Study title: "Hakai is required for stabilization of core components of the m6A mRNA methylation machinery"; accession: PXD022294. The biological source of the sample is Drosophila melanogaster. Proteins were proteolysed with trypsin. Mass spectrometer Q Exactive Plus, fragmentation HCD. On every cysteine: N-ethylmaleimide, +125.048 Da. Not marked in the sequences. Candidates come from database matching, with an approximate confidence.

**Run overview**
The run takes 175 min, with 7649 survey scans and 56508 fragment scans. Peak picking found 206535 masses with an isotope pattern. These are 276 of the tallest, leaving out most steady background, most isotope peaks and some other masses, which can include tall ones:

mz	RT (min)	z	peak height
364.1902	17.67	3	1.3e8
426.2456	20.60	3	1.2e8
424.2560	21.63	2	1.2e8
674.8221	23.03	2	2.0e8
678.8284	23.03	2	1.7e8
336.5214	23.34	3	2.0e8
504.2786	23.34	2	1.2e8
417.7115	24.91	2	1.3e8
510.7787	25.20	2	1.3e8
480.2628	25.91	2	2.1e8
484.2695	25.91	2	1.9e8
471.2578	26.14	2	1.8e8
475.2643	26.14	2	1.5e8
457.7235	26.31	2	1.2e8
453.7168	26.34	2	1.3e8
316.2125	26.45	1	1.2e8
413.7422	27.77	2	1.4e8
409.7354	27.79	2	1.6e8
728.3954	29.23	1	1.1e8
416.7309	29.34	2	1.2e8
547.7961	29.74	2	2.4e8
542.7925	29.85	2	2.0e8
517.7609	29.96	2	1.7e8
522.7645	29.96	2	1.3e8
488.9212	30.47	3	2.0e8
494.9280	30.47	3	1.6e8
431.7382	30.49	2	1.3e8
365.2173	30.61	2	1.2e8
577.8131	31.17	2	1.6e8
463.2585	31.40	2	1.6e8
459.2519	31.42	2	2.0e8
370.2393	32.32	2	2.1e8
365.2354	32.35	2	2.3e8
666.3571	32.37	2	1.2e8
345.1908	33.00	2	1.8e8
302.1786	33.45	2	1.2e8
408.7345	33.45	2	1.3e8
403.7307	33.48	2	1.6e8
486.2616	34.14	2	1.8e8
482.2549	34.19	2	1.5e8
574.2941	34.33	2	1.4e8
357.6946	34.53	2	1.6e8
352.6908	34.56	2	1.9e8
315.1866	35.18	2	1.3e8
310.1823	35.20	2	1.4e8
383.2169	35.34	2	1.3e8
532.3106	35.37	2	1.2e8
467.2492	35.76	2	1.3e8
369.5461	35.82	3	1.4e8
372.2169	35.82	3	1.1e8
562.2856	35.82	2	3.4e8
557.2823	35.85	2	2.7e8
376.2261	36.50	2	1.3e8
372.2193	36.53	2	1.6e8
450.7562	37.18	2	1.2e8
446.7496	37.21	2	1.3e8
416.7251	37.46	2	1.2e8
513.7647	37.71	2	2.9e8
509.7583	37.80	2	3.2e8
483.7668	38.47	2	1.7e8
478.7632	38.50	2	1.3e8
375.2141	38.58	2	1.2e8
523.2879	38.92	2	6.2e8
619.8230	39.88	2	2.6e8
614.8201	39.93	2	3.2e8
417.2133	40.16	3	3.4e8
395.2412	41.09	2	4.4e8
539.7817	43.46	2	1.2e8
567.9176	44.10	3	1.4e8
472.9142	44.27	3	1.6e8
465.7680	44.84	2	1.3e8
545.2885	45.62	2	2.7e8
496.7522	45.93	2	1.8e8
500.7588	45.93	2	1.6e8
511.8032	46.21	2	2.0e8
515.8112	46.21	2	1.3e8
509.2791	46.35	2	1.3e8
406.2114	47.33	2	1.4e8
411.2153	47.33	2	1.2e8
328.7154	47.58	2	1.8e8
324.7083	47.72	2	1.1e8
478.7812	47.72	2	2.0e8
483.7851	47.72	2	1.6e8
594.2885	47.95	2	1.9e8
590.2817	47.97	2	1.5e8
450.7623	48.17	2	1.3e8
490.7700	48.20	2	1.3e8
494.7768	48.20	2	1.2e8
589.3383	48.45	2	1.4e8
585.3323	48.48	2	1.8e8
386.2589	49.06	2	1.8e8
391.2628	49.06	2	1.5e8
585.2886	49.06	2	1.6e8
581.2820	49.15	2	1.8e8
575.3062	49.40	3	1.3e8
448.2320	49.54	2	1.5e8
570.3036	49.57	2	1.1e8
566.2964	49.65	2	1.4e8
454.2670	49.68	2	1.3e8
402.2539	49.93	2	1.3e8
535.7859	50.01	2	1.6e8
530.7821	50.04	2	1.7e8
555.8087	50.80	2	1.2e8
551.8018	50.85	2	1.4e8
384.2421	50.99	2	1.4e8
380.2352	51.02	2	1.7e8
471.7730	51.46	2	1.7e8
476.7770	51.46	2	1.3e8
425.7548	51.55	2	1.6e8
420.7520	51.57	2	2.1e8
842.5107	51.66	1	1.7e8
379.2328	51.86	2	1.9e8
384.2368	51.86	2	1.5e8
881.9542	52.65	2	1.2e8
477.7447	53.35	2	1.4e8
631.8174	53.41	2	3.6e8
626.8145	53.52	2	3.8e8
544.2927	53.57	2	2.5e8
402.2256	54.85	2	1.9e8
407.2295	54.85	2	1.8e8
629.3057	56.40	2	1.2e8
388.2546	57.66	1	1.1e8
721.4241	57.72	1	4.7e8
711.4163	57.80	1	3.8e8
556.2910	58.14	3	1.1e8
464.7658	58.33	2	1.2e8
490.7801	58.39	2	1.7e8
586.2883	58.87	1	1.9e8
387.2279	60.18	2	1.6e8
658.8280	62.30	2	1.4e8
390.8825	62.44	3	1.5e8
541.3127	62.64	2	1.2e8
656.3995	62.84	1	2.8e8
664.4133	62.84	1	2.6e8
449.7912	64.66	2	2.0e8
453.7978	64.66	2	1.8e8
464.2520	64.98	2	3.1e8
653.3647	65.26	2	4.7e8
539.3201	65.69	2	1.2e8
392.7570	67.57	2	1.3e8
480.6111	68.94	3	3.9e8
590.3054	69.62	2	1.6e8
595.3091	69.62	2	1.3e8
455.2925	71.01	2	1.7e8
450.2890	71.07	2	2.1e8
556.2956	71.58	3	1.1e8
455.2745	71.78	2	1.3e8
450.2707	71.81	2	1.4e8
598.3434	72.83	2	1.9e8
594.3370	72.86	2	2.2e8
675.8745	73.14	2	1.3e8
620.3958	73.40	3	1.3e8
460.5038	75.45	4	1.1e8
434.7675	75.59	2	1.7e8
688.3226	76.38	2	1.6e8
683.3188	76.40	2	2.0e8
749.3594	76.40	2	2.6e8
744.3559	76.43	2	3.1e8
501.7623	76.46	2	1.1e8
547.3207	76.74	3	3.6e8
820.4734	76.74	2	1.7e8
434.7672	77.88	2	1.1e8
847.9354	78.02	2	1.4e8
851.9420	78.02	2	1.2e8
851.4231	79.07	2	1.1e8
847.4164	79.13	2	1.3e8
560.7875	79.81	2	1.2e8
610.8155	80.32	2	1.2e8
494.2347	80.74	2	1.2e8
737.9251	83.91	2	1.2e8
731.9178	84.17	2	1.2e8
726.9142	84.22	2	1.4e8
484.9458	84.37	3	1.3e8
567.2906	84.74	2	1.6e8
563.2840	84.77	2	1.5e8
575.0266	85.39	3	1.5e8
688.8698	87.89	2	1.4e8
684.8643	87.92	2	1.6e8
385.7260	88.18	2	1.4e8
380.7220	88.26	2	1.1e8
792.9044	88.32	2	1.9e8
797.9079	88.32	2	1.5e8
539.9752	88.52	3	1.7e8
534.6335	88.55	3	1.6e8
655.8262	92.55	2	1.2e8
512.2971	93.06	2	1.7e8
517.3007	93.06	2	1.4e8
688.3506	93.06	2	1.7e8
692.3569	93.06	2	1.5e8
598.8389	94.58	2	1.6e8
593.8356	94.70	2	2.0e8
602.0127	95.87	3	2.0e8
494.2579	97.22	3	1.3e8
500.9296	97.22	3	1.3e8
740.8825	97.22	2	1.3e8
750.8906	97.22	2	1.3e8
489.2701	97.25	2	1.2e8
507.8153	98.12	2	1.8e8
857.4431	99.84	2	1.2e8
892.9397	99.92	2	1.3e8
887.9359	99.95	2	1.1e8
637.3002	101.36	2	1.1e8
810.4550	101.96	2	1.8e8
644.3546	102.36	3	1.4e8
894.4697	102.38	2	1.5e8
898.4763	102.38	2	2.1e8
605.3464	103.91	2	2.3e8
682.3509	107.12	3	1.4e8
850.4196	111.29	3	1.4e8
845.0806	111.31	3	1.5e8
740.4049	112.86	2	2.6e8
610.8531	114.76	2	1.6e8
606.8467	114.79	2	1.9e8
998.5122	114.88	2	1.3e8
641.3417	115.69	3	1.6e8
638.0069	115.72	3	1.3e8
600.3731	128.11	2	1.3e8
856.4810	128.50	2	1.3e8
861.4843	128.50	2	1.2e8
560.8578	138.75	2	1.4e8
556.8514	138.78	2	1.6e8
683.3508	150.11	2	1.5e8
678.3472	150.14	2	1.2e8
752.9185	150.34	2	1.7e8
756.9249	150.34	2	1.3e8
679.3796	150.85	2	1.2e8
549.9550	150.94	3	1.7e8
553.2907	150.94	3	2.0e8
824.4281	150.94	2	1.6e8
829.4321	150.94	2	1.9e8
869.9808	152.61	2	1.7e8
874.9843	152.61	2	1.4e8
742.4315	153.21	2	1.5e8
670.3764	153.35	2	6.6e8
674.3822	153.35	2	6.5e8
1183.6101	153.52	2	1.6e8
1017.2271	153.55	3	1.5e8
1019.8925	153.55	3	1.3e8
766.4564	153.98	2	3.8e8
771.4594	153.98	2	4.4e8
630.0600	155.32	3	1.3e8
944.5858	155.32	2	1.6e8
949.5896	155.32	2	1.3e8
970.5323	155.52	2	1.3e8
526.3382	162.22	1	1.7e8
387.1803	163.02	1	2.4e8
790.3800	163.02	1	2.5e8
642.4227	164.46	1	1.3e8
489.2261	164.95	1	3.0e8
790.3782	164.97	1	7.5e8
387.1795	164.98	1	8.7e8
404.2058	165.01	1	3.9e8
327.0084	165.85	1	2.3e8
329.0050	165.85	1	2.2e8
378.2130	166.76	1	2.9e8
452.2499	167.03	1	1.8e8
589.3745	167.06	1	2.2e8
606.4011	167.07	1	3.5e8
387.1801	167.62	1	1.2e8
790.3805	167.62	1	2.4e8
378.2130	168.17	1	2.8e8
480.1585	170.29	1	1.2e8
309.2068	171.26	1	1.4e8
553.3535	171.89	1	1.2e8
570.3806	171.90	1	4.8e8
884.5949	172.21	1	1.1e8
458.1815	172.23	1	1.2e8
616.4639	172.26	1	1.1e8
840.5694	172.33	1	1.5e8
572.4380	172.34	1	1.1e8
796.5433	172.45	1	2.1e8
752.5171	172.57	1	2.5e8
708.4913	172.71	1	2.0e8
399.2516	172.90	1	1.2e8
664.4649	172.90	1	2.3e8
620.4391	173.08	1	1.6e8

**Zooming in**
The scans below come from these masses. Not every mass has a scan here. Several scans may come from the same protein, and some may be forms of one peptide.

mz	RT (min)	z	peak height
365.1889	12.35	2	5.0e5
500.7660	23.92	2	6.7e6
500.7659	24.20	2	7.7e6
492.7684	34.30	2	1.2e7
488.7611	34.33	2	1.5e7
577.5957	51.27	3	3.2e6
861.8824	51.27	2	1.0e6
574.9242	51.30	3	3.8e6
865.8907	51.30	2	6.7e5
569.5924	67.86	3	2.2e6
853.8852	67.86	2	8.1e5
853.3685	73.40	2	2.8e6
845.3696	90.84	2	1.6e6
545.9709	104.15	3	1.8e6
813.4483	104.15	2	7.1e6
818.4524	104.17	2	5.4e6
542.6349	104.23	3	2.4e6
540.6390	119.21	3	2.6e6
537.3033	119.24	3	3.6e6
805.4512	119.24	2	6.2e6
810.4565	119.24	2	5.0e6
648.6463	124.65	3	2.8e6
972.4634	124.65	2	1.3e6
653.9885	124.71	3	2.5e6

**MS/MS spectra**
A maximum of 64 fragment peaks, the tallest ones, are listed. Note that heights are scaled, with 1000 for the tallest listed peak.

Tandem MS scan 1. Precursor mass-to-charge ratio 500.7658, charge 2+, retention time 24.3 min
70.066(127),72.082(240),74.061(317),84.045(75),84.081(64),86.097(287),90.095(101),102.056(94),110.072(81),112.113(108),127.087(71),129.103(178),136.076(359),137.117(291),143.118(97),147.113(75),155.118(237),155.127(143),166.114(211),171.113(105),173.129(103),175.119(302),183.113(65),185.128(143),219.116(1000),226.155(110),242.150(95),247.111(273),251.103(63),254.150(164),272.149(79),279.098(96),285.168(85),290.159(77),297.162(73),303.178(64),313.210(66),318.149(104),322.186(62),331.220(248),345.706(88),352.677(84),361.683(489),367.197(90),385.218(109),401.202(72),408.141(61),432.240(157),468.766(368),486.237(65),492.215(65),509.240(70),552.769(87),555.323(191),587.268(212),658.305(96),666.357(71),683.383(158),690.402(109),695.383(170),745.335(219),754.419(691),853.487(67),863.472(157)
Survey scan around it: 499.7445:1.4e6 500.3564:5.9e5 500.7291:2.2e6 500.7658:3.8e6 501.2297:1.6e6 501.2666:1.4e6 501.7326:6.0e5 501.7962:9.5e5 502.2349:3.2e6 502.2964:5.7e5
Match: M(ox)VAQGLTEK(+8) (99%)
Interpreted peaks: 72.08 imm(V), 74.06 imm(T), 84.05 imm(E-H2O), 86.10 imm(L/I), 102.06 imm(E), 137.12 y1-H2O, 155.13 y1, 183.11 b2-CH4SO, 219.12 a2, 247.11 b2, 254.15 b3-CH4SO, 318.15 b3, 385.22 y3, 401.20 GLTE internal, 468.77 prec-CH4SO^2, 555.32 y5, 666.36 y6-NH3, 683.38 y6, 754.42 y7, 853.49 y8

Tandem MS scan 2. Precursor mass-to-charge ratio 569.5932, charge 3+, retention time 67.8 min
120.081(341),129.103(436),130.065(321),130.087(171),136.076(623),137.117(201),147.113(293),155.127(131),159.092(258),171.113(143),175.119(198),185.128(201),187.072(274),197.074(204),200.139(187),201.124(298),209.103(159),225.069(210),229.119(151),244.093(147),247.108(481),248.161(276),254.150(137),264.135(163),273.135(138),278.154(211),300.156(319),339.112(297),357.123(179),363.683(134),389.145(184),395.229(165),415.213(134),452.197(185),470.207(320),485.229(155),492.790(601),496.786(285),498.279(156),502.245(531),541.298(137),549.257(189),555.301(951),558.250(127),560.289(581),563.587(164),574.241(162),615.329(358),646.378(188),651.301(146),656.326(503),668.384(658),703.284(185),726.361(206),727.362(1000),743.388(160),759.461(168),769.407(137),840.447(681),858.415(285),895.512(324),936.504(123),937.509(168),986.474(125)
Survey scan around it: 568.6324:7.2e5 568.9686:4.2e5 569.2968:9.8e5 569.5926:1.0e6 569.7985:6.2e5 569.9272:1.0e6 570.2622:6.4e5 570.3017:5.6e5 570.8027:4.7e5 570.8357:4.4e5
Match: QYNWEQDQISHMK (99%)
Interpreted peaks: 129.10 y1-H2O, 130.09 y1-NH3, 136.08 imm(Y), 147.11 y1, 159.09 imm(W), 264.14 a2, 278.15 y2, 363.68 y6-NH3^2, 389.15 b3-NH3, 415.21 y3, 485.23 y8-NH3^2, 502.25 y4, 549.26 y9-H2O^2, 563.59 prec-H2O^3, 574.24 b4-H2O, 615.33 y5, 651.30 y10^2, 703.28 b5-H2O, 726.36 y6-NH3, 743.39 y6, 858.42 y7, 986.47 y8

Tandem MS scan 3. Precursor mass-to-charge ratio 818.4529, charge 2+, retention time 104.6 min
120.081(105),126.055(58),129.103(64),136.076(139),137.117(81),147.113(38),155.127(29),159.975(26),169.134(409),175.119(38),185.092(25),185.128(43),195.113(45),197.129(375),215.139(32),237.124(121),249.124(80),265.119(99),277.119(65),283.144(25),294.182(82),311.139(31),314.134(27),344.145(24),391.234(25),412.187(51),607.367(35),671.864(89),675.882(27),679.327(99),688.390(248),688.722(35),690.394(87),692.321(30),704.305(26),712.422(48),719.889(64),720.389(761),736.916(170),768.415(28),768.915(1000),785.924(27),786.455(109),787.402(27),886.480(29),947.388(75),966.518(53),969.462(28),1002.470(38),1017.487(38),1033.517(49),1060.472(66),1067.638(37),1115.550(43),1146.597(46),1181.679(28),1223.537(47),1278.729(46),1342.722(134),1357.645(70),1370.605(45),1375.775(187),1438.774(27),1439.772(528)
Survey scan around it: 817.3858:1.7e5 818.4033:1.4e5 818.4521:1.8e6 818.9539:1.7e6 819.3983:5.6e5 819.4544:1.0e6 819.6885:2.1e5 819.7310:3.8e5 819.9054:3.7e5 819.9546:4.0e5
Match: VPPPVIM(ox)VQNVNFR(+10) (99%)
Interpreted peaks: 120.08 imm(F), 169.13 a2, 185.13 y1, 195.11 PP internal, 197.13 b2, 294.18 b3, 391.23 b4, 671.86 y11^2, 688.39 y12-CH4SO^2, 720.39 y12^2, 736.92 y13-CH4SO^2, 768.92 y13^2, 786.46 prec-CH4SO^2, 787.40 y6, 886.48 y7, 1033.52 y8, 1146.60 y9, 1278.73 y11-CH4SO, 1342.72 y11, 1375.78 y12-CH4SO, 1439.77 y12

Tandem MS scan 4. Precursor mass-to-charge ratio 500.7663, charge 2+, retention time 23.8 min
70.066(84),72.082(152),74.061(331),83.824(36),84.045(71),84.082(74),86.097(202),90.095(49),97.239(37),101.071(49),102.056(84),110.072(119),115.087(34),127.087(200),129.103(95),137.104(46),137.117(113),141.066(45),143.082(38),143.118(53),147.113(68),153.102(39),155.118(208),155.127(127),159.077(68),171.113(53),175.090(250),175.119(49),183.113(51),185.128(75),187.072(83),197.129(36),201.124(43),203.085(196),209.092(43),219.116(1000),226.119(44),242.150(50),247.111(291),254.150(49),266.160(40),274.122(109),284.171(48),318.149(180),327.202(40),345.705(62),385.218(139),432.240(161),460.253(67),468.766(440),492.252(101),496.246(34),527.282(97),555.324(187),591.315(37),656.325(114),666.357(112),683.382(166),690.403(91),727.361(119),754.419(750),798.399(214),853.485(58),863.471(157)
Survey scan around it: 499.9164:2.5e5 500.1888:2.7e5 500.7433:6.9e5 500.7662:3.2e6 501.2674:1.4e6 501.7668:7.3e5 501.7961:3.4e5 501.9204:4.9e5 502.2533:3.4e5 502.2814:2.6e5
Same precursor as scan 1 and at about the same time. Shared peaks include that scan's b2, b3, y1, y3, y5, y6, y7 and y8.
Match: M(ox)VAQGLTEK(+8) (99%)
Interpreted peaks: 72.08 imm(V), 74.06 imm(T), 84.05 imm(E-H2O), 86.10 imm(L/I), 101.07 imm(Q), 102.06 imm(E), 137.12 y1-H2O, 143.12 VA-CO internal, 155.13 y1, 171.11 VA internal, 183.11 b2-CH4SO, 219.12 a2, 247.11 b2, 254.15 b3-CH4SO, 266.16 y2-H2O, 284.17 y2, 318.15 b3, 385.22 y3, 468.77 prec-CH4SO^2, 492.25 prec-NH3^2, 555.32 y5, 666.36 y6-NH3, 683.38 y6, 754.42 y7, 853.49 y8

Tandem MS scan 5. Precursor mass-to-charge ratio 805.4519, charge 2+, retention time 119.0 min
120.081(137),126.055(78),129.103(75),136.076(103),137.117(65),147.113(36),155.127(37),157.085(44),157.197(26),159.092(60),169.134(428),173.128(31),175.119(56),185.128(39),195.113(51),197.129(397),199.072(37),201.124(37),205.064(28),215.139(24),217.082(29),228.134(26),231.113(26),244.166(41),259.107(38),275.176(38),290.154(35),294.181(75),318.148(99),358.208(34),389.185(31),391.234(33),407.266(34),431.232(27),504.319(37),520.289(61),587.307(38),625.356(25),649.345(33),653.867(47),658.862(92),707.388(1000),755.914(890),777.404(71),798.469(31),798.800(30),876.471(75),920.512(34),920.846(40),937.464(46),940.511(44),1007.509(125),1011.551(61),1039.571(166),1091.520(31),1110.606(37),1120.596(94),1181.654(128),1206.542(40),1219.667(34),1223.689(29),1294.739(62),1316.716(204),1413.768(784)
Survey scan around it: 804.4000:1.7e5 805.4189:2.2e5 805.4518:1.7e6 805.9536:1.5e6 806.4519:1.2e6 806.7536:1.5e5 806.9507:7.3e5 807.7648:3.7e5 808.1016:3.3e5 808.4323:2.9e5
Relative to scan 3, this peptide measures about 26.00 Da lighter. Shared peaks include that scan's b2, b3 and b4. Shifted by that mass, divided by the ion's charge: scan 3's y8 to 1007.51, y9 to 1120.60, y11 to 1316.72, y11^2 to 658.86, y12 to 1413.77.
Match: VPPPVIMVQNVNFR (99%)
Interpreted peaks: 120.08 imm(F), 169.13 a2, 175.12 y1, 195.11 PP internal, 197.13 b2, 228.13 VQ internal, 294.18 b3, 391.23 b4, 407.27 PPVI internal, 504.32 PPPVI internal, 649.35 y5, 658.86 y11^2, 707.39 y12^2, 755.91 y13^2, 777.40 y6, 876.47 y7, 1007.51 y8, 1120.60 y9, 1219.67 y10, 1316.72 y11, 1413.77 y12

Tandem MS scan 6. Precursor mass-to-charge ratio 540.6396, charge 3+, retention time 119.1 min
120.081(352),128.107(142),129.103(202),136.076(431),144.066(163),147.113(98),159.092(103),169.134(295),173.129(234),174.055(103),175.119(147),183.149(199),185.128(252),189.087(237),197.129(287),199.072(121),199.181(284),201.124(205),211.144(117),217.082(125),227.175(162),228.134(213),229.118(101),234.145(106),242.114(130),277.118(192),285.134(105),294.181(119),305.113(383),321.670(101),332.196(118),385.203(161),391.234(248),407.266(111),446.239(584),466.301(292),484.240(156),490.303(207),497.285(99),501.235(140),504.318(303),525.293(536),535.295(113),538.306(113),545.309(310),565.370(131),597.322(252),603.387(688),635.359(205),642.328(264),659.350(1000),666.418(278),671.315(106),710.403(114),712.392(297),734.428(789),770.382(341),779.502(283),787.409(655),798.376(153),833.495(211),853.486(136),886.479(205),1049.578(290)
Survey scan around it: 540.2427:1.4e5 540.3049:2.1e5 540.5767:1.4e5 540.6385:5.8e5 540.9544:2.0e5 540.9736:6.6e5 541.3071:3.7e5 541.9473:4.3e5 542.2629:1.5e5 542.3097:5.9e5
Compared with scan 5, this peptide measures about 10.01 Da heavier. Recurring here: that scan's b2, b3 and b4. Shifted by that mass, divided by the ion's charge: scan 5's y1 to 185.13, y5 to 659.35, y6 to 787.41, y7 to 886.48, y12^2 to 712.39.
Match: VPPPVIMVQNVNFR(+10) (98%)
Interpreted peaks: 120.08 imm(F), 169.13 a2, 185.13 y1, 197.13 b2, 228.13 VQ internal, 294.18 b3, 332.20 y2, 391.23 b4, 407.27 PPVI internal, 446.24 y3, 490.30 b5, 504.32 PPPVI internal, 538.31 PPVIM internal, 545.31 y4, 603.39 b6, 635.36 PPPVIM internal, 642.33 y5-NH3, 659.35 y5, 712.39 y12^2, 734.43 b7, 770.38 y6-NH3, 787.41 y6, 833.50 b8, 886.48 y7

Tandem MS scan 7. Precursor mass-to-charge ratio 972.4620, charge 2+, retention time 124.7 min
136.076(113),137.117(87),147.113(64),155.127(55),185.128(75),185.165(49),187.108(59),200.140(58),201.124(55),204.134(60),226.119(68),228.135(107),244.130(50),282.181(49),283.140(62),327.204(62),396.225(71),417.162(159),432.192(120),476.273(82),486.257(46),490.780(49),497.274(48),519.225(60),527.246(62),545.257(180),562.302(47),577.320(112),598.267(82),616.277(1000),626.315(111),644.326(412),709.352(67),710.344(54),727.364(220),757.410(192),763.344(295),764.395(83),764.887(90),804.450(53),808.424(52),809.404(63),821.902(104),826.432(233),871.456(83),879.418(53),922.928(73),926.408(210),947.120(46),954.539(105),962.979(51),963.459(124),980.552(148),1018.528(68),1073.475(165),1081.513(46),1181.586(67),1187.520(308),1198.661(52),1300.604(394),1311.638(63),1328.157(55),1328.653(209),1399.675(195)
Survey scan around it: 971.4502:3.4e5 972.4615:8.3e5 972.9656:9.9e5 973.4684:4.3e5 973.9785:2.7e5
Match: VSDDKVLNFYFPSCGK (90%)
Interpreted peaks: 136.08 imm(Y), 147.11 y1, 187.11 b2, 200.14 LN-CO internal, 204.13 y2, 228.14 LN internal, 244.13 DK internal, 327.20 VLN internal, 417.16 b4, 432.19 y3, 519.23 y4, 527.25 b5-H2O, 545.26 b5, 598.27 y5-H2O, 616.28 y5, 626.32 b6-H2O, 644.33 b6, 757.41 b7, 763.34 y6, 764.40 y12^2, 821.90 y13^2, 871.46 b8, 879.42 y14^2, 922.93 y15^2, 926.41 y7, 963.46 prec-H2O^2, 1018.53 b9, 1073.48 y8, 1181.59 b10, 1187.52 y9, 1300.60 y10, 1311.64 b11-NH3, 1328.65 b11, 1399.68 y11

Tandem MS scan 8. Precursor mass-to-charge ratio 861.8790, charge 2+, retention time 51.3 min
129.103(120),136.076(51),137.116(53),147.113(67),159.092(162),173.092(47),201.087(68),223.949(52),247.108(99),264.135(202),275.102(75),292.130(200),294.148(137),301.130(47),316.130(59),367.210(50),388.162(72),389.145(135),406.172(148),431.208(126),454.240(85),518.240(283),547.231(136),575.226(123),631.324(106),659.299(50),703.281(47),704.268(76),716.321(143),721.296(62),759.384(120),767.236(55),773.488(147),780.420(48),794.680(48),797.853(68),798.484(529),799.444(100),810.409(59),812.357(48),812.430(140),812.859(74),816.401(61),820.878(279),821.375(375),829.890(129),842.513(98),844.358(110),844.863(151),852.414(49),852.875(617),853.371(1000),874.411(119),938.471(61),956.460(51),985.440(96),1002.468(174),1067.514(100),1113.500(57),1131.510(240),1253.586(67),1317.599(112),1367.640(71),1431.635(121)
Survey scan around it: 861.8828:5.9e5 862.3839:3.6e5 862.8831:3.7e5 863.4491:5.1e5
Compared with scan 2, this peptide measures about 15.99 Da heavier. Recurring here: scan 2's y1. Shifted by that mass: scan 2's y3 to 431.21, y4 to 518.24, y5 to 631.32, y6 to 759.38, y7 to 874.41.
Match: QYNWEQDQISHM(ox)K (99%)
Interpreted peaks: 129.10 y1-H2O, 136.08 imm(Y), 147.11 y1, 159.09 imm(W), 264.14 a2, 275.10 b2-NH3, 292.13 b2, 294.15 y2, 301.13 NW internal, 316.13 WE internal, 367.21 y3-CH4SO, 388.16 b3-H2O, 389.15 b3-NH3, 406.17 b3, 431.21 y3, 454.24 y4-CH4SO, 518.24 y4, 575.23 b4-NH3, 631.32 y5, 659.30 y10^2, 703.28 b5-H2O, 704.27 b5-NH3, 716.32 y11^2, 721.30 b5, 759.38 y6, 797.85 y12^2, 810.41 y7-CH4SO, 852.88 prec-H2O^2, 853.37 prec-NH3^2, 874.41 y7, 938.47 y8-CH4SO, 985.44 y8-NH3, 1002.47 y8, 1067.51 y9-CH4SO, 1113.50 y9-H2O, 1131.51 y9, 1253.59 y10-CH4SO, 1317.60 y10, 1367.64 y11-CH4SO, 1431.64 y11

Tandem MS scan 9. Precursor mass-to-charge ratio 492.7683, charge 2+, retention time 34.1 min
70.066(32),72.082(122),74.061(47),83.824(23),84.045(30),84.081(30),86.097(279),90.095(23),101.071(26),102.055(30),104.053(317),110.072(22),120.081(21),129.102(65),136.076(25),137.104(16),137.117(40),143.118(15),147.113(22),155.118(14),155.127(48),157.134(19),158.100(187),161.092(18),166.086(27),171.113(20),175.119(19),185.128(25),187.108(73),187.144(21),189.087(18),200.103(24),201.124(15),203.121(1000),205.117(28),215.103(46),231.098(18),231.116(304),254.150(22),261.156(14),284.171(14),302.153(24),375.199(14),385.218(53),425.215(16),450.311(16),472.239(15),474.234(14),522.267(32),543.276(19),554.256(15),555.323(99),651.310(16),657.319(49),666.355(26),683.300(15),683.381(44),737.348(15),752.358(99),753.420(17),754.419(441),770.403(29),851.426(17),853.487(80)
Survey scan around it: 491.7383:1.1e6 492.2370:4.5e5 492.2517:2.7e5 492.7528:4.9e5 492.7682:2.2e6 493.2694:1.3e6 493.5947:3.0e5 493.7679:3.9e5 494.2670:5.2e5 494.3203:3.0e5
Compared with scan 1, this peptide measures about 16.00 Da lighter. The peaks in common include scan 1's y1, y3, y5, y6, y7 and y8. Moved by the same mass: scan 1's b2 to 231.12, b3 to 302.15.
Match: MVAQGLTEK(+8) (99%)
Interpreted peaks: 72.08 imm(V), 74.06 imm(T), 84.05 imm(E-H2O), 86.10 imm(L/I), 101.07 imm(Q), 102.06 imm(E), 104.05 imm(M), 137.12 y1-H2O, 143.12 VA-CO internal, 155.13 y1, 171.11 VA internal, 200.10 AQ internal, 203.12 a2, 231.10 TE internal, 231.12 b2, 284.17 y2, 302.15 b3, 385.22 y3, 555.32 y5, 666.36 y6-NH3, 683.38 y6, 754.42 y7, 853.49 y8

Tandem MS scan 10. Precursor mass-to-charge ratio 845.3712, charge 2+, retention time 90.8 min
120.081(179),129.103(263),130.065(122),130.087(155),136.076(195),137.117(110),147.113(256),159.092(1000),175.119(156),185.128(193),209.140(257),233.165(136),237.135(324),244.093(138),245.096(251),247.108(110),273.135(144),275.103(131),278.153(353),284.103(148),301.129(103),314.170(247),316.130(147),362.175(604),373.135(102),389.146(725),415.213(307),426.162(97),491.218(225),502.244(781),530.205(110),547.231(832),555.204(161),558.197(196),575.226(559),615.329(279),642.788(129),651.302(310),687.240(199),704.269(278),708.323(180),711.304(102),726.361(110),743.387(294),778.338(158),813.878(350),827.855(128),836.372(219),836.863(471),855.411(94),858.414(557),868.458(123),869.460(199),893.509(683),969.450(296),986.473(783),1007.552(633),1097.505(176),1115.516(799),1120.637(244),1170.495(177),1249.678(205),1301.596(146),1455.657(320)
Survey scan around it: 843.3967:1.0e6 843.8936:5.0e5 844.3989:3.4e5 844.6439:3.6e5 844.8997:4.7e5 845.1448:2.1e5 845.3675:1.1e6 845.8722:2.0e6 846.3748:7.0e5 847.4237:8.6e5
Against scan 2, the neutral mass is about 17.03 Da lighter. Recurring here: that scan's y2, y3, y4, y5, y6, y7, y8 and y10^2.
Match: (pyro)-QYNWEQDQISHMK (99%)
Interpreted peaks: 129.10 y1-H2O, 130.09 y1-NH3, 136.08 imm(Y), 147.11 y1, 159.09 imm(W), 244.09 QD internal, 247.11 a2, 273.14 NW-CO internal, 275.10 b2, 278.15 y2, 301.13 NW internal, 316.13 WE internal, 373.14 EQD internal, 389.15 b3, 415.21 y3, 502.24 y4, 547.23 a4, 558.20 b4-NH3, 575.23 b4, 615.33 y5, 642.79 y10-NH3^2, 651.30 y10^2, 687.24 b5-NH3, 704.27 b5, 708.32 y11^2, 726.36 y6-NH3, 743.39 y6, 836.37 prec-H2O^2, 836.86 prec-NH3^2, 858.41 y7, 969.45 y8-NH3, 986.47 y8, 1097.51 y9-H2O, 1115.52 y9, 1170.50 b9-H2O, 1301.60 y10

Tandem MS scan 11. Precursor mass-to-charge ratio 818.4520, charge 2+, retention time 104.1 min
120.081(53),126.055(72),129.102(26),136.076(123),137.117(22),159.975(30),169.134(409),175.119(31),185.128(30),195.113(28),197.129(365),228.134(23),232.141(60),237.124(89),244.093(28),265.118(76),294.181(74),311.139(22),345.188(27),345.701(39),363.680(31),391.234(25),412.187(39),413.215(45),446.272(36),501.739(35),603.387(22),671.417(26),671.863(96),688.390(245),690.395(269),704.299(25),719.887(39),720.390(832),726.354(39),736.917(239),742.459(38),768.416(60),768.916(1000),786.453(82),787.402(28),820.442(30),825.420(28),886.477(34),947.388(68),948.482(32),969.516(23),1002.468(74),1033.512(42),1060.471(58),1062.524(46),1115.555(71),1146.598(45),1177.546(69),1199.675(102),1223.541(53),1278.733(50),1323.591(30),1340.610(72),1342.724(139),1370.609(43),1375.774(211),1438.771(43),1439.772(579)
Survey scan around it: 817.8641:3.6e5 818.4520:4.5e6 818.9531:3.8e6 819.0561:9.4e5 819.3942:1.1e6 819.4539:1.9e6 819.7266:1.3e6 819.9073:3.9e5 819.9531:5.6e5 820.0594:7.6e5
The same precursor as scan 3 and at about the same time. The peaks in common include that scan's y7, y8, y9, y11, y11^2, y12, y12^2 and y13^2.
Match: VPPPVIM(ox)VQNVNFR(+10) (99%)
Interpreted peaks: 120.08 imm(F), 169.13 a2, 185.13 y1, 195.11 PP internal, 197.13 b2, 228.13 VQ internal, 294.18 b3, 391.23 b4, 603.39 b6, 671.86 y11^2, 688.39 y12-CH4SO^2, 720.39 y12^2, 736.92 y13-CH4SO^2, 768.92 y13^2, 786.45 prec-CH4SO^2, 787.40 y6, 886.48 y7, 969.52 y8-CH4SO, 1033.51 y8, 1146.60 y9, 1342.72 y11, 1375.77 y12-CH4SO, 1439.77 y12

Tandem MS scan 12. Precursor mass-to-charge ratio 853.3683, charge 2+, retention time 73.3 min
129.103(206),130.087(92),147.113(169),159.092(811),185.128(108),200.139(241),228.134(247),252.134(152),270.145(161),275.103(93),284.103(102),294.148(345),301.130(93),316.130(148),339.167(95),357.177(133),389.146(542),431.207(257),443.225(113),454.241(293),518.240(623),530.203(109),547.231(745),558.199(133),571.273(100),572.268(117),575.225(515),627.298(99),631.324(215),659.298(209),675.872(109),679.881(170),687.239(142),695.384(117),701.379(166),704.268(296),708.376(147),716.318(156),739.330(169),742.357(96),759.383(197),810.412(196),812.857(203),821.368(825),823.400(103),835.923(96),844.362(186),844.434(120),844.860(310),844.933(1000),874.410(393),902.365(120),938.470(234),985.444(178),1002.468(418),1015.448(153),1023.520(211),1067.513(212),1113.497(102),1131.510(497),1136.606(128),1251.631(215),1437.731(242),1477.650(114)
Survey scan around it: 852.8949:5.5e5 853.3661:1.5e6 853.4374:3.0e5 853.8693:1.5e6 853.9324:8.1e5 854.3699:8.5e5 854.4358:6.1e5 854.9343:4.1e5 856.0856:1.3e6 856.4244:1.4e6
Compared with scan 10, this peptide measures about 15.99 Da heavier. Shared peaks include scan 10's b2, b3, b4, b5 and y1. Shifted by that mass: that scan's y2 to 294.15, y3 to 431.21, y4 to 518.24, y5 to 631.32, y6 to 759.38.
Match: (pyro)-QYNWEQDQISHM(ox)K (99%)
Interpreted peaks: 129.10 y1-H2O, 130.09 y1-NH3, 147.11 y1, 159.09 imm(W), 275.10 b2, 294.15 y2, 301.13 NW internal, 316.13 WE internal, 357.18 DQI internal, 389.15 b3, 431.21 y3, 454.24 y4-CH4SO, 518.24 y4, 547.23 a4, 558.20 b4-NH3, 575.23 b4, 627.30 y10-CH4SO^2, 631.32 y5, 659.30 y10^2, 687.24 b5-NH3, 695.38 y6-CH4SO, 704.27 b5, 716.32 y11^2, 742.36 y6-NH3, 759.38 y6, 810.41 y7-CH4SO, 821.37 prec-CH4SO^2, 844.36 prec-H2O^2, 844.86 prec-NH3^2, 874.41 y7, 938.47 y8-CH4SO, 985.44 y8-NH3, 1002.47 y8, 1067.51 y9-CH4SO, 1113.50 y9-H2O, 1131.51 y9

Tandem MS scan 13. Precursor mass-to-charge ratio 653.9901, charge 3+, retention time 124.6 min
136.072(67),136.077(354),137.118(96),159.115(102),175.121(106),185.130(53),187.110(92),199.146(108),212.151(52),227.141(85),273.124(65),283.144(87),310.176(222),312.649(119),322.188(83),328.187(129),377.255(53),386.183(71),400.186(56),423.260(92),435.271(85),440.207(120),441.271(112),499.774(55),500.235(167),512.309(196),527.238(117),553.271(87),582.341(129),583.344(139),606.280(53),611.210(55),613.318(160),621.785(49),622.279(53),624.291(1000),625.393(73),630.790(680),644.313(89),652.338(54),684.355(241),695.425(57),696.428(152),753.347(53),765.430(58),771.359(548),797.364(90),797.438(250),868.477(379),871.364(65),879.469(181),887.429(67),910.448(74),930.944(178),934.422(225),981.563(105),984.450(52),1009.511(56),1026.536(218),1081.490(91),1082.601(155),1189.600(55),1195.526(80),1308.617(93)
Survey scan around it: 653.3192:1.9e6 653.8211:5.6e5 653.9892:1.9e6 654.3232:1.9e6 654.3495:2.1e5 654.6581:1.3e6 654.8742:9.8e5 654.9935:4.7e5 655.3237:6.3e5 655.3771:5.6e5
Compared with scan 7, this peptide measures about 16.04 Da heavier. Recurring here: scan 7's b2. Shifted by that mass, divided by the ion's charge: scan 7's y14^2 to 887.43, y15^2 to 930.94.
Match: VSDDK(+8)VLNFYFPSCGK(+8) (99%)
Interpreted peaks: 136.08 imm(Y), 137.12 y1-H2O, 159.12 a2, 187.11 b2, 212.15 y2, 312.65 y5^2, 386.18 y6^2, 440.21 y3, 527.24 y4, 553.27 b5, 606.28 y5-H2O, 624.29 y5, 652.34 b6, 753.35 y6-H2O, 765.43 b7, 771.36 y6, 879.47 b8, 887.43 y14^2, 930.94 y15^2, 934.42 y7, 1009.51 b9-NH3, 1026.54 b9, 1081.49 y8, 1189.60 b10, 1195.53 y9, 1308.62 y10

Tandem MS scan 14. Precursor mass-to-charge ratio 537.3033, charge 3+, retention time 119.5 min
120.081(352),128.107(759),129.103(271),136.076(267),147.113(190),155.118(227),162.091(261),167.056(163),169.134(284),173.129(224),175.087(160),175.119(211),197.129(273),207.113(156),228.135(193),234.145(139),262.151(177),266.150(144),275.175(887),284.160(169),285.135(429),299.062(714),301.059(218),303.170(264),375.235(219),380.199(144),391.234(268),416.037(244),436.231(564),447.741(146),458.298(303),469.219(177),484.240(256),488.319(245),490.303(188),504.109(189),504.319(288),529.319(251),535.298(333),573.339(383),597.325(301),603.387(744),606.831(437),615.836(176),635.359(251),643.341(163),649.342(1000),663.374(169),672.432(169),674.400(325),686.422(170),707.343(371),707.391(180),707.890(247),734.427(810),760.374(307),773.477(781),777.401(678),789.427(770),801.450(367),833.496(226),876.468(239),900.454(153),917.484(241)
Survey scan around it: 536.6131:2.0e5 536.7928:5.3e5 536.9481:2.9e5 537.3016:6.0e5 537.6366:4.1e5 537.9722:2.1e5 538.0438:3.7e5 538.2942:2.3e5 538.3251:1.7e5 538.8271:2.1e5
Same neutral mass as scan 5, in a different charge state and at about the same time. Recurring here: that scan's b2, b4, y1, y5, y6, y7 and y12^2.
Match: VPPPVIMVQNVNFR (99%)
Interpreted peaks: 120.08 imm(F), 169.13 a2, 175.12 y1, 197.13 b2, 391.23 b4, 436.23 y3, 490.30 b5, 504.32 PPPVI internal, 535.30 y4, 603.39 b6, 635.36 PPPVIM internal, 649.34 y5, 707.39 y12^2, 707.89 y12^2 iso1, 734.43 b7, 760.37 y6-NH3, 777.40 y6, 833.50 b8, 876.47 y7

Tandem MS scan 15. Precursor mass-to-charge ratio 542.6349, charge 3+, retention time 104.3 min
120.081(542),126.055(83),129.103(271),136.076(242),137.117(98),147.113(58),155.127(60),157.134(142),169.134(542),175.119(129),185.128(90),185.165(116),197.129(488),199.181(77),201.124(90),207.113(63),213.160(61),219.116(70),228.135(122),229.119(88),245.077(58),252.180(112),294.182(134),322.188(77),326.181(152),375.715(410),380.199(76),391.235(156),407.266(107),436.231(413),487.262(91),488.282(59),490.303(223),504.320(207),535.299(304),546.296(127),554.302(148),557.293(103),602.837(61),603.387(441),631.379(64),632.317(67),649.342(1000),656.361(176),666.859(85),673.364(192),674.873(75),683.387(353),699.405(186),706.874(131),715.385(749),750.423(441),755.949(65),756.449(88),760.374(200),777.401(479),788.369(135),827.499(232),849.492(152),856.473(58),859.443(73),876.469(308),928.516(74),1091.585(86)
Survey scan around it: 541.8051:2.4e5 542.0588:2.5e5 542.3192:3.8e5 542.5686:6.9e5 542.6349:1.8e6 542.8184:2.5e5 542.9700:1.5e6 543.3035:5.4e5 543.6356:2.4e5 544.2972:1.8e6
Against scan 11, this peptide measures about 10.01 Da lighter. Shared peaks include that scan's b2, b3, b4 and b6. Moved by the same mass, divided by the ion's charge: that scan's y1 to 175.12, y6 to 777.40, y7 to 876.47, y11^2 to 666.86, y12^2 to 715.39.
Match: VPPPVIM(ox)VQNVNFR (90%) / PVPPVIM(ox)VQNVNFR (5%)
Interpreted peaks for the leading candidate: 120.08 imm(F), 169.13 a2, 175.12 y1, 185.17 VI-CO internal, 197.13 b2, 213.16 VI internal, 228.14 VQ internal, 294.18 b3, 322.19 y2, 391.24 b4, 407.27 PPVI internal, 436.23 y3, 490.30 b5, 504.32 PPPVI internal, 535.30 y4, 554.30 PPVIM(ox) internal, 603.39 b6, 632.32 y5-NH3, 649.34 y5, 666.86 y11^2, 683.39 y12-CH4SO^2, 706.87 y12-NH3^2, 715.39 y12^2, 750.42 b7, 760.37 y6-NH3, 777.40 y6, 849.49 b8, 859.44 y7-NH3, 876.47 y7, 1091.59 b10

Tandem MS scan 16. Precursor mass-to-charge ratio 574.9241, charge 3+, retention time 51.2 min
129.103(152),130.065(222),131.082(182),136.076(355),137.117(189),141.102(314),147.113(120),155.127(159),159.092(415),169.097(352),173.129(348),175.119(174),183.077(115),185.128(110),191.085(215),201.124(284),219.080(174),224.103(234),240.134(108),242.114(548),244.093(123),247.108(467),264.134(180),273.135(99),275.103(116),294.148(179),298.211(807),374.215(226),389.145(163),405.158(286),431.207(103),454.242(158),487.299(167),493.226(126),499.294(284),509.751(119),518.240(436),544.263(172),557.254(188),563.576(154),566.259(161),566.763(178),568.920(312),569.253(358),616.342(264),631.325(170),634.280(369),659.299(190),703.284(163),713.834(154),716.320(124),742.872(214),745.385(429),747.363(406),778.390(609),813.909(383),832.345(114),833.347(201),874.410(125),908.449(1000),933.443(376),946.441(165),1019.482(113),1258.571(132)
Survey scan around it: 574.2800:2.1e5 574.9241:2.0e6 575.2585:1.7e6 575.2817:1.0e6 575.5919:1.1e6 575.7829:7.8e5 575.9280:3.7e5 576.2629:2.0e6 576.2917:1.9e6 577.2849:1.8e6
The same neutral mass as scan 8, at another charge and at about the same time. Recurring here: that scan's y1, y2, y3, y4, y5, y7, y10^2 and y11^2.
Match: QYNWEQDQISHM(ox)K (99%)
Interpreted peaks: 129.10 y1-H2O, 136.08 imm(Y), 147.11 y1, 159.09 imm(W), 264.13 a2, 275.10 b2-NH3, 294.15 y2, 389.15 b3-NH3, 431.21 y3, 454.24 y4-CH4SO, 493.23 y8-NH3^2, 518.24 y4, 557.25 y9-H2O^2, 566.26 y9^2, 566.76 y9^2 iso1, 568.92 prec-H2O^3, 569.25 prec-NH3^3, 631.33 y5, 659.30 y10^2, 703.28 b5-H2O, 716.32 y11^2, 874.41 y7

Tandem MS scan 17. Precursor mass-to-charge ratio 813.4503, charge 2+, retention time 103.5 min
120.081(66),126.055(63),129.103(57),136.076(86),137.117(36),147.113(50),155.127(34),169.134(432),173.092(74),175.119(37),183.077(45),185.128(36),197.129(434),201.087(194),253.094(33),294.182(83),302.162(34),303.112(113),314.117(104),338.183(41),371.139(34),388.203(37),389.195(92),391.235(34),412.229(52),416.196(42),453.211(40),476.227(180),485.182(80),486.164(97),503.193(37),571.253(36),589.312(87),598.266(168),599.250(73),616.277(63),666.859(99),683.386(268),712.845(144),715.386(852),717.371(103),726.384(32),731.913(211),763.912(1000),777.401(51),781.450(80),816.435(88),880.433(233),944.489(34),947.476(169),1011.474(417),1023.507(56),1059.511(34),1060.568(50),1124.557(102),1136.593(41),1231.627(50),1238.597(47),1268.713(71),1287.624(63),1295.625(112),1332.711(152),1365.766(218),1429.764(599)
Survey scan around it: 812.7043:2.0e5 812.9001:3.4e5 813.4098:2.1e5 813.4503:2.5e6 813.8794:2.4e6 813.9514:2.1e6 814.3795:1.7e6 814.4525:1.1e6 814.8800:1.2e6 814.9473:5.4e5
The same neutral mass as scan 15, in a different charge state. Recurring here: that scan's b2, b3, b4, y1, y6, y11^2 and y12^2.
Match: VPPPVIM(ox)VQNVNFR (99%)
Interpreted peaks: 120.08 imm(F), 169.13 a2, 175.12 y1, 197.13 b2, 294.18 b3, 391.24 b4, 666.86 y11^2, 683.39 y12-CH4SO^2, 715.39 y12^2, 731.91 y13-CH4SO^2, 763.91 y13^2, 777.40 y6, 781.45 prec-CH4SO^2, 1023.51 y8, 1136.59 y9, 1268.71 y11-CH4SO, 1332.71 y11, 1365.77 y12-CH4SO, 1429.76 y12

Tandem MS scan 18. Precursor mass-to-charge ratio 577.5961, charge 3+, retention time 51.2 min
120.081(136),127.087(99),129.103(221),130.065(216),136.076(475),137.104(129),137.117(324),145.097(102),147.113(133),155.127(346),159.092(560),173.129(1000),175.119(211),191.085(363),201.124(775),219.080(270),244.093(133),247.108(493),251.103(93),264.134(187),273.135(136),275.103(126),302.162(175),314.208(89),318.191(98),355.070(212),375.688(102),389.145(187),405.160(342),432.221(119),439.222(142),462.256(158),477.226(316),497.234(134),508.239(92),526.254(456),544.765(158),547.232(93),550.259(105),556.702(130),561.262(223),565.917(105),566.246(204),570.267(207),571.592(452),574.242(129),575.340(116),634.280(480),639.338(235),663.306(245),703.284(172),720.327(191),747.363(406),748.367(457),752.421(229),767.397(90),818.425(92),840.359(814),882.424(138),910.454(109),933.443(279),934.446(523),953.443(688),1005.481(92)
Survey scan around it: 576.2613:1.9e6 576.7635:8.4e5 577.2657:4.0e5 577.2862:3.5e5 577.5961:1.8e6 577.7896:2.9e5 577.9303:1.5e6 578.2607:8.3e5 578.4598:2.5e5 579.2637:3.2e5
Compared with scan 16, this peptide measures about 8.02 Da heavier. Shifted by that mass: that scan's y1 to 155.13, y2 to 302.16, y3 to 439.22, y4 to 526.25, y5 to 639.34.
Match: QYNWEQDQISHM(ox)K(+8) (99%)
Interpreted peaks: 136.08 imm(Y), 137.12 y1-H2O, 155.13 y1, 159.09 imm(W), 264.13 a2, 275.10 b2-NH3, 302.16 y2, 375.69 y6-NH3^2, 389.15 b3-NH3, 439.22 y3, 462.26 y4-CH4SO, 497.23 y8-NH3^2, 508.24 y4-H2O, 526.25 y4, 561.26 y9-H2O^2, 570.27 y9^2, 571.59 prec-H2O^3, 574.24 b4-H2O, 575.34 y5-CH4SO, 639.34 y5, 663.31 y10^2, 703.28 b5-H2O, 720.33 y11^2, 767.40 y6, 818.43 y7-CH4SO, 882.42 y7

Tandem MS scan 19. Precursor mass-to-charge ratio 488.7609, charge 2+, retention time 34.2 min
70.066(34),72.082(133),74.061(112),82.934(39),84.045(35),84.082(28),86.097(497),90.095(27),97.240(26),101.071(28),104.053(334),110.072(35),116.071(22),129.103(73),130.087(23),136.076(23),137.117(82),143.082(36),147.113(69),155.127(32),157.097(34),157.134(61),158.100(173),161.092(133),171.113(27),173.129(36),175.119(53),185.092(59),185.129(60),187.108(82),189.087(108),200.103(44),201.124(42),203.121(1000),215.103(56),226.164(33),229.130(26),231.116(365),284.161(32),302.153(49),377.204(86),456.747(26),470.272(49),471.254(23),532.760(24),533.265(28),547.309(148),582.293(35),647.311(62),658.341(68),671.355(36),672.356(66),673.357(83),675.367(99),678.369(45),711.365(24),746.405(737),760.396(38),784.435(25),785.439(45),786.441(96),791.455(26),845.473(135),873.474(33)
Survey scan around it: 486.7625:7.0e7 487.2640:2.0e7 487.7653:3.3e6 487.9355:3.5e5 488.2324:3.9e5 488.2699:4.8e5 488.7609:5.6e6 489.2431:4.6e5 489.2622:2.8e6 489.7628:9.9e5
Against scan 9, the neutral mass is about 8.01 Da lighter. Recurring here: scan 9's b2 and b3. Moved by the same mass: that scan's y1 to 147.11, y3 to 377.20, y5 to 547.31, y6 to 675.37, y7 to 746.41.
Match: MVAQGLTEK (99%)
Interpreted peaks: 72.08 imm(V), 74.06 imm(T), 84.05 imm(E-H2O), 84.08 imm(K-NH3), 86.10 imm(L/I), 101.07 imm(Q), 104.05 imm(M), 129.10 y1-H2O, 130.09 y1-NH3, 147.11 y1, 171.11 VA internal, 200.10 AQ internal, 203.12 a2, 231.12 b2, 302.15 b3, 377.20 y3, 547.31 y5, 658.34 y6-NH3, 675.37 y6, 746.41 y7, 845.47 y8

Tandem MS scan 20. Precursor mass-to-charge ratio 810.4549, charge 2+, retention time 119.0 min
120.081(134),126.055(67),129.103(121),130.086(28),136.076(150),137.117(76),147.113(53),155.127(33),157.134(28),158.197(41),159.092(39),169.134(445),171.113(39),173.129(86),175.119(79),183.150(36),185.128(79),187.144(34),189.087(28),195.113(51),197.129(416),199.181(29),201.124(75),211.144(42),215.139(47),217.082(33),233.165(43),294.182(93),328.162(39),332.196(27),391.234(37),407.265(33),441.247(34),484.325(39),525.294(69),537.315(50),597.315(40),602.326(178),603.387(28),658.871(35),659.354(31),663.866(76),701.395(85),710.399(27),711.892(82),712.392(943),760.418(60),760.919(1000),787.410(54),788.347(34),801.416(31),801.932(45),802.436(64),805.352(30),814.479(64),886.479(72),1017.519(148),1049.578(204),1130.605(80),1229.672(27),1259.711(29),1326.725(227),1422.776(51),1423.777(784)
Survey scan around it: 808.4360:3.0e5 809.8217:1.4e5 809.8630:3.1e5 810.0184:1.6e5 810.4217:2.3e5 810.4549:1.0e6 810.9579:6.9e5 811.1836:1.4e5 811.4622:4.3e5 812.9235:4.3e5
Same neutral mass as scan 6, at another charge and at about the same time. The peaks in common include that scan's b4, b6, y1, y2, y5, y6, y7 and y12^2.
Match: VPPPVIMVQNVNFR(+10) (99%)
Interpreted peaks: 120.08 imm(F), 169.13 a2, 185.13 y1, 195.11 PP internal, 197.13 b2, 294.18 b3, 328.16 NVN internal, 332.20 y2, 391.23 b4, 407.27 PPVI internal, 441.25 VQNV internal, 603.39 b6, 659.35 y5, 663.87 y11^2, 712.39 y12^2, 760.92 y13^2, 787.41 y6, 886.48 y7, 1017.52 y8, 1130.61 y9, 1229.67 y10, 1326.73 y11, 1423.78 y12

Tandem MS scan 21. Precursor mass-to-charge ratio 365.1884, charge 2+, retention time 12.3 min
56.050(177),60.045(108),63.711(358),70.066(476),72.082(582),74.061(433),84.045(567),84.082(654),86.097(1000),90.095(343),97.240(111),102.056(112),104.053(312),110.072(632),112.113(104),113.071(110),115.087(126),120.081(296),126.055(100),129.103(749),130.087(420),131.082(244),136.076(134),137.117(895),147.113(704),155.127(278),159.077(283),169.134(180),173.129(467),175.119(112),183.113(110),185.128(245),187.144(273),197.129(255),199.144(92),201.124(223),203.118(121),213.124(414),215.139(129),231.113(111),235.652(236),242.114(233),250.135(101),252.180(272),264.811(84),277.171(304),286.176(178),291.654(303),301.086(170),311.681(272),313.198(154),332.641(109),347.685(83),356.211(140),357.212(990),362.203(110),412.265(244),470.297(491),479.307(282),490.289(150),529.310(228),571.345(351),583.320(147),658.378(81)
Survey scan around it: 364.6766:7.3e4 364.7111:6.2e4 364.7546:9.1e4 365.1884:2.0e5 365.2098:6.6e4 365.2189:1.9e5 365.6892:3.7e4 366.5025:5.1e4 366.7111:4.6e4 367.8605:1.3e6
Match: (+26)-FGHGSAK (25%)
Interpreted peaks: 60.05 imm(S), 84.08 imm(K-NH3), 110.07 imm(H), 120.08 imm(F), 129.10 y1-H2O, 130.09 y1-NH3, 147.11 y1, 201.12 y2-NH3, 203.12 a2, 231.11 b2, 250.14 y5^2, 362.20 y4

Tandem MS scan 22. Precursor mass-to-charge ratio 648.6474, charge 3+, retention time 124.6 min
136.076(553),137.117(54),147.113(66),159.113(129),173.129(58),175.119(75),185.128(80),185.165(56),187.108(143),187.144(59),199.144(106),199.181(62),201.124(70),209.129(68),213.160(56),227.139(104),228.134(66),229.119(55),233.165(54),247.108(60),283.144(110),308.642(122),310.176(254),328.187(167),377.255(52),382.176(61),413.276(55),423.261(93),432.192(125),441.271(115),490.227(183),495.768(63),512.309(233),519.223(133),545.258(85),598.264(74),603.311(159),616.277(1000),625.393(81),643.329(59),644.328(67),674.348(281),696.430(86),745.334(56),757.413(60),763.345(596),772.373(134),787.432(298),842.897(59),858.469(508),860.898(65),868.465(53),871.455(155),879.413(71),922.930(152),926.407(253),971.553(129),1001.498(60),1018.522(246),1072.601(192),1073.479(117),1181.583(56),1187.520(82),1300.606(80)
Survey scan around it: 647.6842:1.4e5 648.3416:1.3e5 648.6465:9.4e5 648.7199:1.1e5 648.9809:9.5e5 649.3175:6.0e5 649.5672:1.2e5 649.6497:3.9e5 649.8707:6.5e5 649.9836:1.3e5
The same neutral mass as scan 7, at another charge and at about the same time. Recurring here: scan 7's y5, y6, y7, y8, y9, y10, y14^2 and y15^2.
Match: VSDDKVLNFYFPSCGK (99%)
Interpreted peaks: 136.08 imm(Y), 147.11 y1, 159.11 a2, 185.17 VL-CO internal, 187.11 b2, 213.16 VL internal, 228.13 LN internal, 308.64 y5^2, 382.18 y6^2, 432.19 y3, 519.22 y4, 545.26 b5, 598.26 y5-H2O, 616.28 y5, 644.33 b6, 745.33 y6-H2O, 757.41 b7, 763.35 y6, 871.46 b8, 879.41 y14^2, 922.93 y15^2, 926.41 y7, 1001.50 b9-NH3, 1018.52 b9, 1073.48 y8, 1181.58 b10, 1187.52 y9, 1300.61 y10

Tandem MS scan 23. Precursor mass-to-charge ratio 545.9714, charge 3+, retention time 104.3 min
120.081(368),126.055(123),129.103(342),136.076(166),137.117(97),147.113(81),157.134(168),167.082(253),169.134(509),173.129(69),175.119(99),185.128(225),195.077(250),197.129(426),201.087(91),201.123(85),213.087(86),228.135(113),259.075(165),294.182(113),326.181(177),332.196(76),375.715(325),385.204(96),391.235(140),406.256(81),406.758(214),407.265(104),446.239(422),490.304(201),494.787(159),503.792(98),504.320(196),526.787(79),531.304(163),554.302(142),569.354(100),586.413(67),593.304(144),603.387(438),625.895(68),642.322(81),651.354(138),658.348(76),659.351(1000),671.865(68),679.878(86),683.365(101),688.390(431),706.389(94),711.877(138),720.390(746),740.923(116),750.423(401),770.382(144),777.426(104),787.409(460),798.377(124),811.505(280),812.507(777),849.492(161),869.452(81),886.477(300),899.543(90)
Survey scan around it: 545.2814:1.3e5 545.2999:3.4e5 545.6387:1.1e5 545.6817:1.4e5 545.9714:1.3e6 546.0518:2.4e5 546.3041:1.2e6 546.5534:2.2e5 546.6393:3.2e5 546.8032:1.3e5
The same neutral mass as scan 3, at another charge and at about the same time. Shared peaks include that scan's b2, b3, b4, y1, y6, y7, y11^2 and y12^2.
Match: VPPPVIM(ox)VQNVNFR(+10) (95%)
Interpreted peaks: 120.08 imm(F), 169.13 a2, 185.13 y1, 197.13 b2, 228.14 VQ internal, 294.18 b3, 332.20 y2, 391.24 b4, 407.27 PPVI internal, 446.24 y3, 490.30 b5, 504.32 PPPVI internal, 554.30 PPVIM(ox) internal, 603.39 b6, 642.32 y5-NH3, 651.35 PPPVIM(ox) internal, 659.35 y5, 671.87 y11^2, 688.39 y12-CH4SO^2, 711.88 y12-NH3^2, 720.39 y12^2, 750.42 b7, 770.38 y6-NH3, 787.41 y6, 849.49 b8, 869.45 y7-NH3, 886.48 y7

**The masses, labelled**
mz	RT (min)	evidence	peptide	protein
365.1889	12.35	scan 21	(+26)-FGHGSAK (only a guess)	ATP-binding cassette sub-family F member 2 (Q9VXR5), if the peptide is right
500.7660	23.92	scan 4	M(ox)VAQGLTEK(+8)	ATP-binding cassette sub-family F member 2 (Q9VXR5)
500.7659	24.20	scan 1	M(ox)VAQGLTEK(+8)	ATP-binding cassette sub-family F member 2 (Q9VXR5)
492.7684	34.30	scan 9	MVAQGLTEK(+8)	ATP-binding cassette sub-family F member 2 (Q9VXR5)
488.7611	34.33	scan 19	MVAQGLTEK	ATP-binding cassette sub-family F member 2 (Q9VXR5)
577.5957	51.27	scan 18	QYNWEQDQISHM(ox)K(+8)	ATP-binding cassette sub-family F member 2 (Q9VXR5)
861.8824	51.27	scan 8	QYNWEQDQISHM(ox)K	ATP-binding cassette sub-family F member 2 (Q9VXR5)
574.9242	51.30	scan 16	QYNWEQDQISHM(ox)K	ATP-binding cassette sub-family F member 2 (Q9VXR5)
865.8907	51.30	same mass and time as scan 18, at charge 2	QYNWEQDQISHM(ox)K(+8)	ATP-binding cassette sub-family F member 2 (Q9VXR5)
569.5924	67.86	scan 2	QYNWEQDQISHMK	ATP-binding cassette sub-family F member 2 (Q9VXR5)
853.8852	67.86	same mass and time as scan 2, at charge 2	QYNWEQDQISHMK	ATP-binding cassette sub-family F member 2 (Q9VXR5)
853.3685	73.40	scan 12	(pyro)-QYNWEQDQISHM(ox)K	ATP-binding cassette sub-family F member 2 (Q9VXR5)
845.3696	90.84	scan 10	(pyro)-QYNWEQDQISHMK	ATP-binding cassette sub-family F member 2 (Q9VXR5)
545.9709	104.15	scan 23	VPPPVIM(ox)VQNVNFR(+10)	ATP-binding cassette sub-family F member 2 (Q9VXR5)
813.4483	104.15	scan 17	VPPPVIM(ox)VQNVNFR	ATP-binding cassette sub-family F member 2 (Q9VXR5)
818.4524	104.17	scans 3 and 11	VPPPVIM(ox)VQNVNFR(+10)	ATP-binding cassette sub-family F member 2 (Q9VXR5)
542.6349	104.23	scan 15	VPPPVIM(ox)VQNVNFR	ATP-binding cassette sub-family F member 2 (Q9VXR5)
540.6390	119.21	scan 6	VPPPVIMVQNVNFR(+10)	ATP-binding cassette sub-family F member 2 (Q9VXR5)
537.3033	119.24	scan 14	VPPPVIMVQNVNFR	ATP-binding cassette sub-family F member 2 (Q9VXR5)
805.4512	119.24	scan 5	VPPPVIMVQNVNFR	ATP-binding cassette sub-family F member 2 (Q9VXR5)
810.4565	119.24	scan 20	VPPPVIMVQNVNFR(+10)	ATP-binding cassette sub-family F member 2 (Q9VXR5)
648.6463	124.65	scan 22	VSDDKVLNFYFPSCGK	ATP-binding cassette sub-family F member 2 (Q9VXR5)
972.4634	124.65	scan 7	VSDDKVLNFYFPSCGK	ATP-binding cassette sub-family F member 2 (Q9VXR5)
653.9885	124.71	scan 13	VSDDK(+8)VLNFYFPSCGK(+8)	ATP-binding cassette sub-family F member 2 (Q9VXR5)

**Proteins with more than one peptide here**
- Scans 1, 2, 3, 4, 5, 6, 7, 8, 9, 10, 11, 12, 13, 14, 15, 16, 17, 18, 19, 20, 22 and 23: 4 peptides of ATP-binding cassette sub-family F member 2 (Dmel\CG9281, Q9VXR5). These scans cover residues 317-329 and 356-394 of its 611 residues. Scan 21 may belong here too.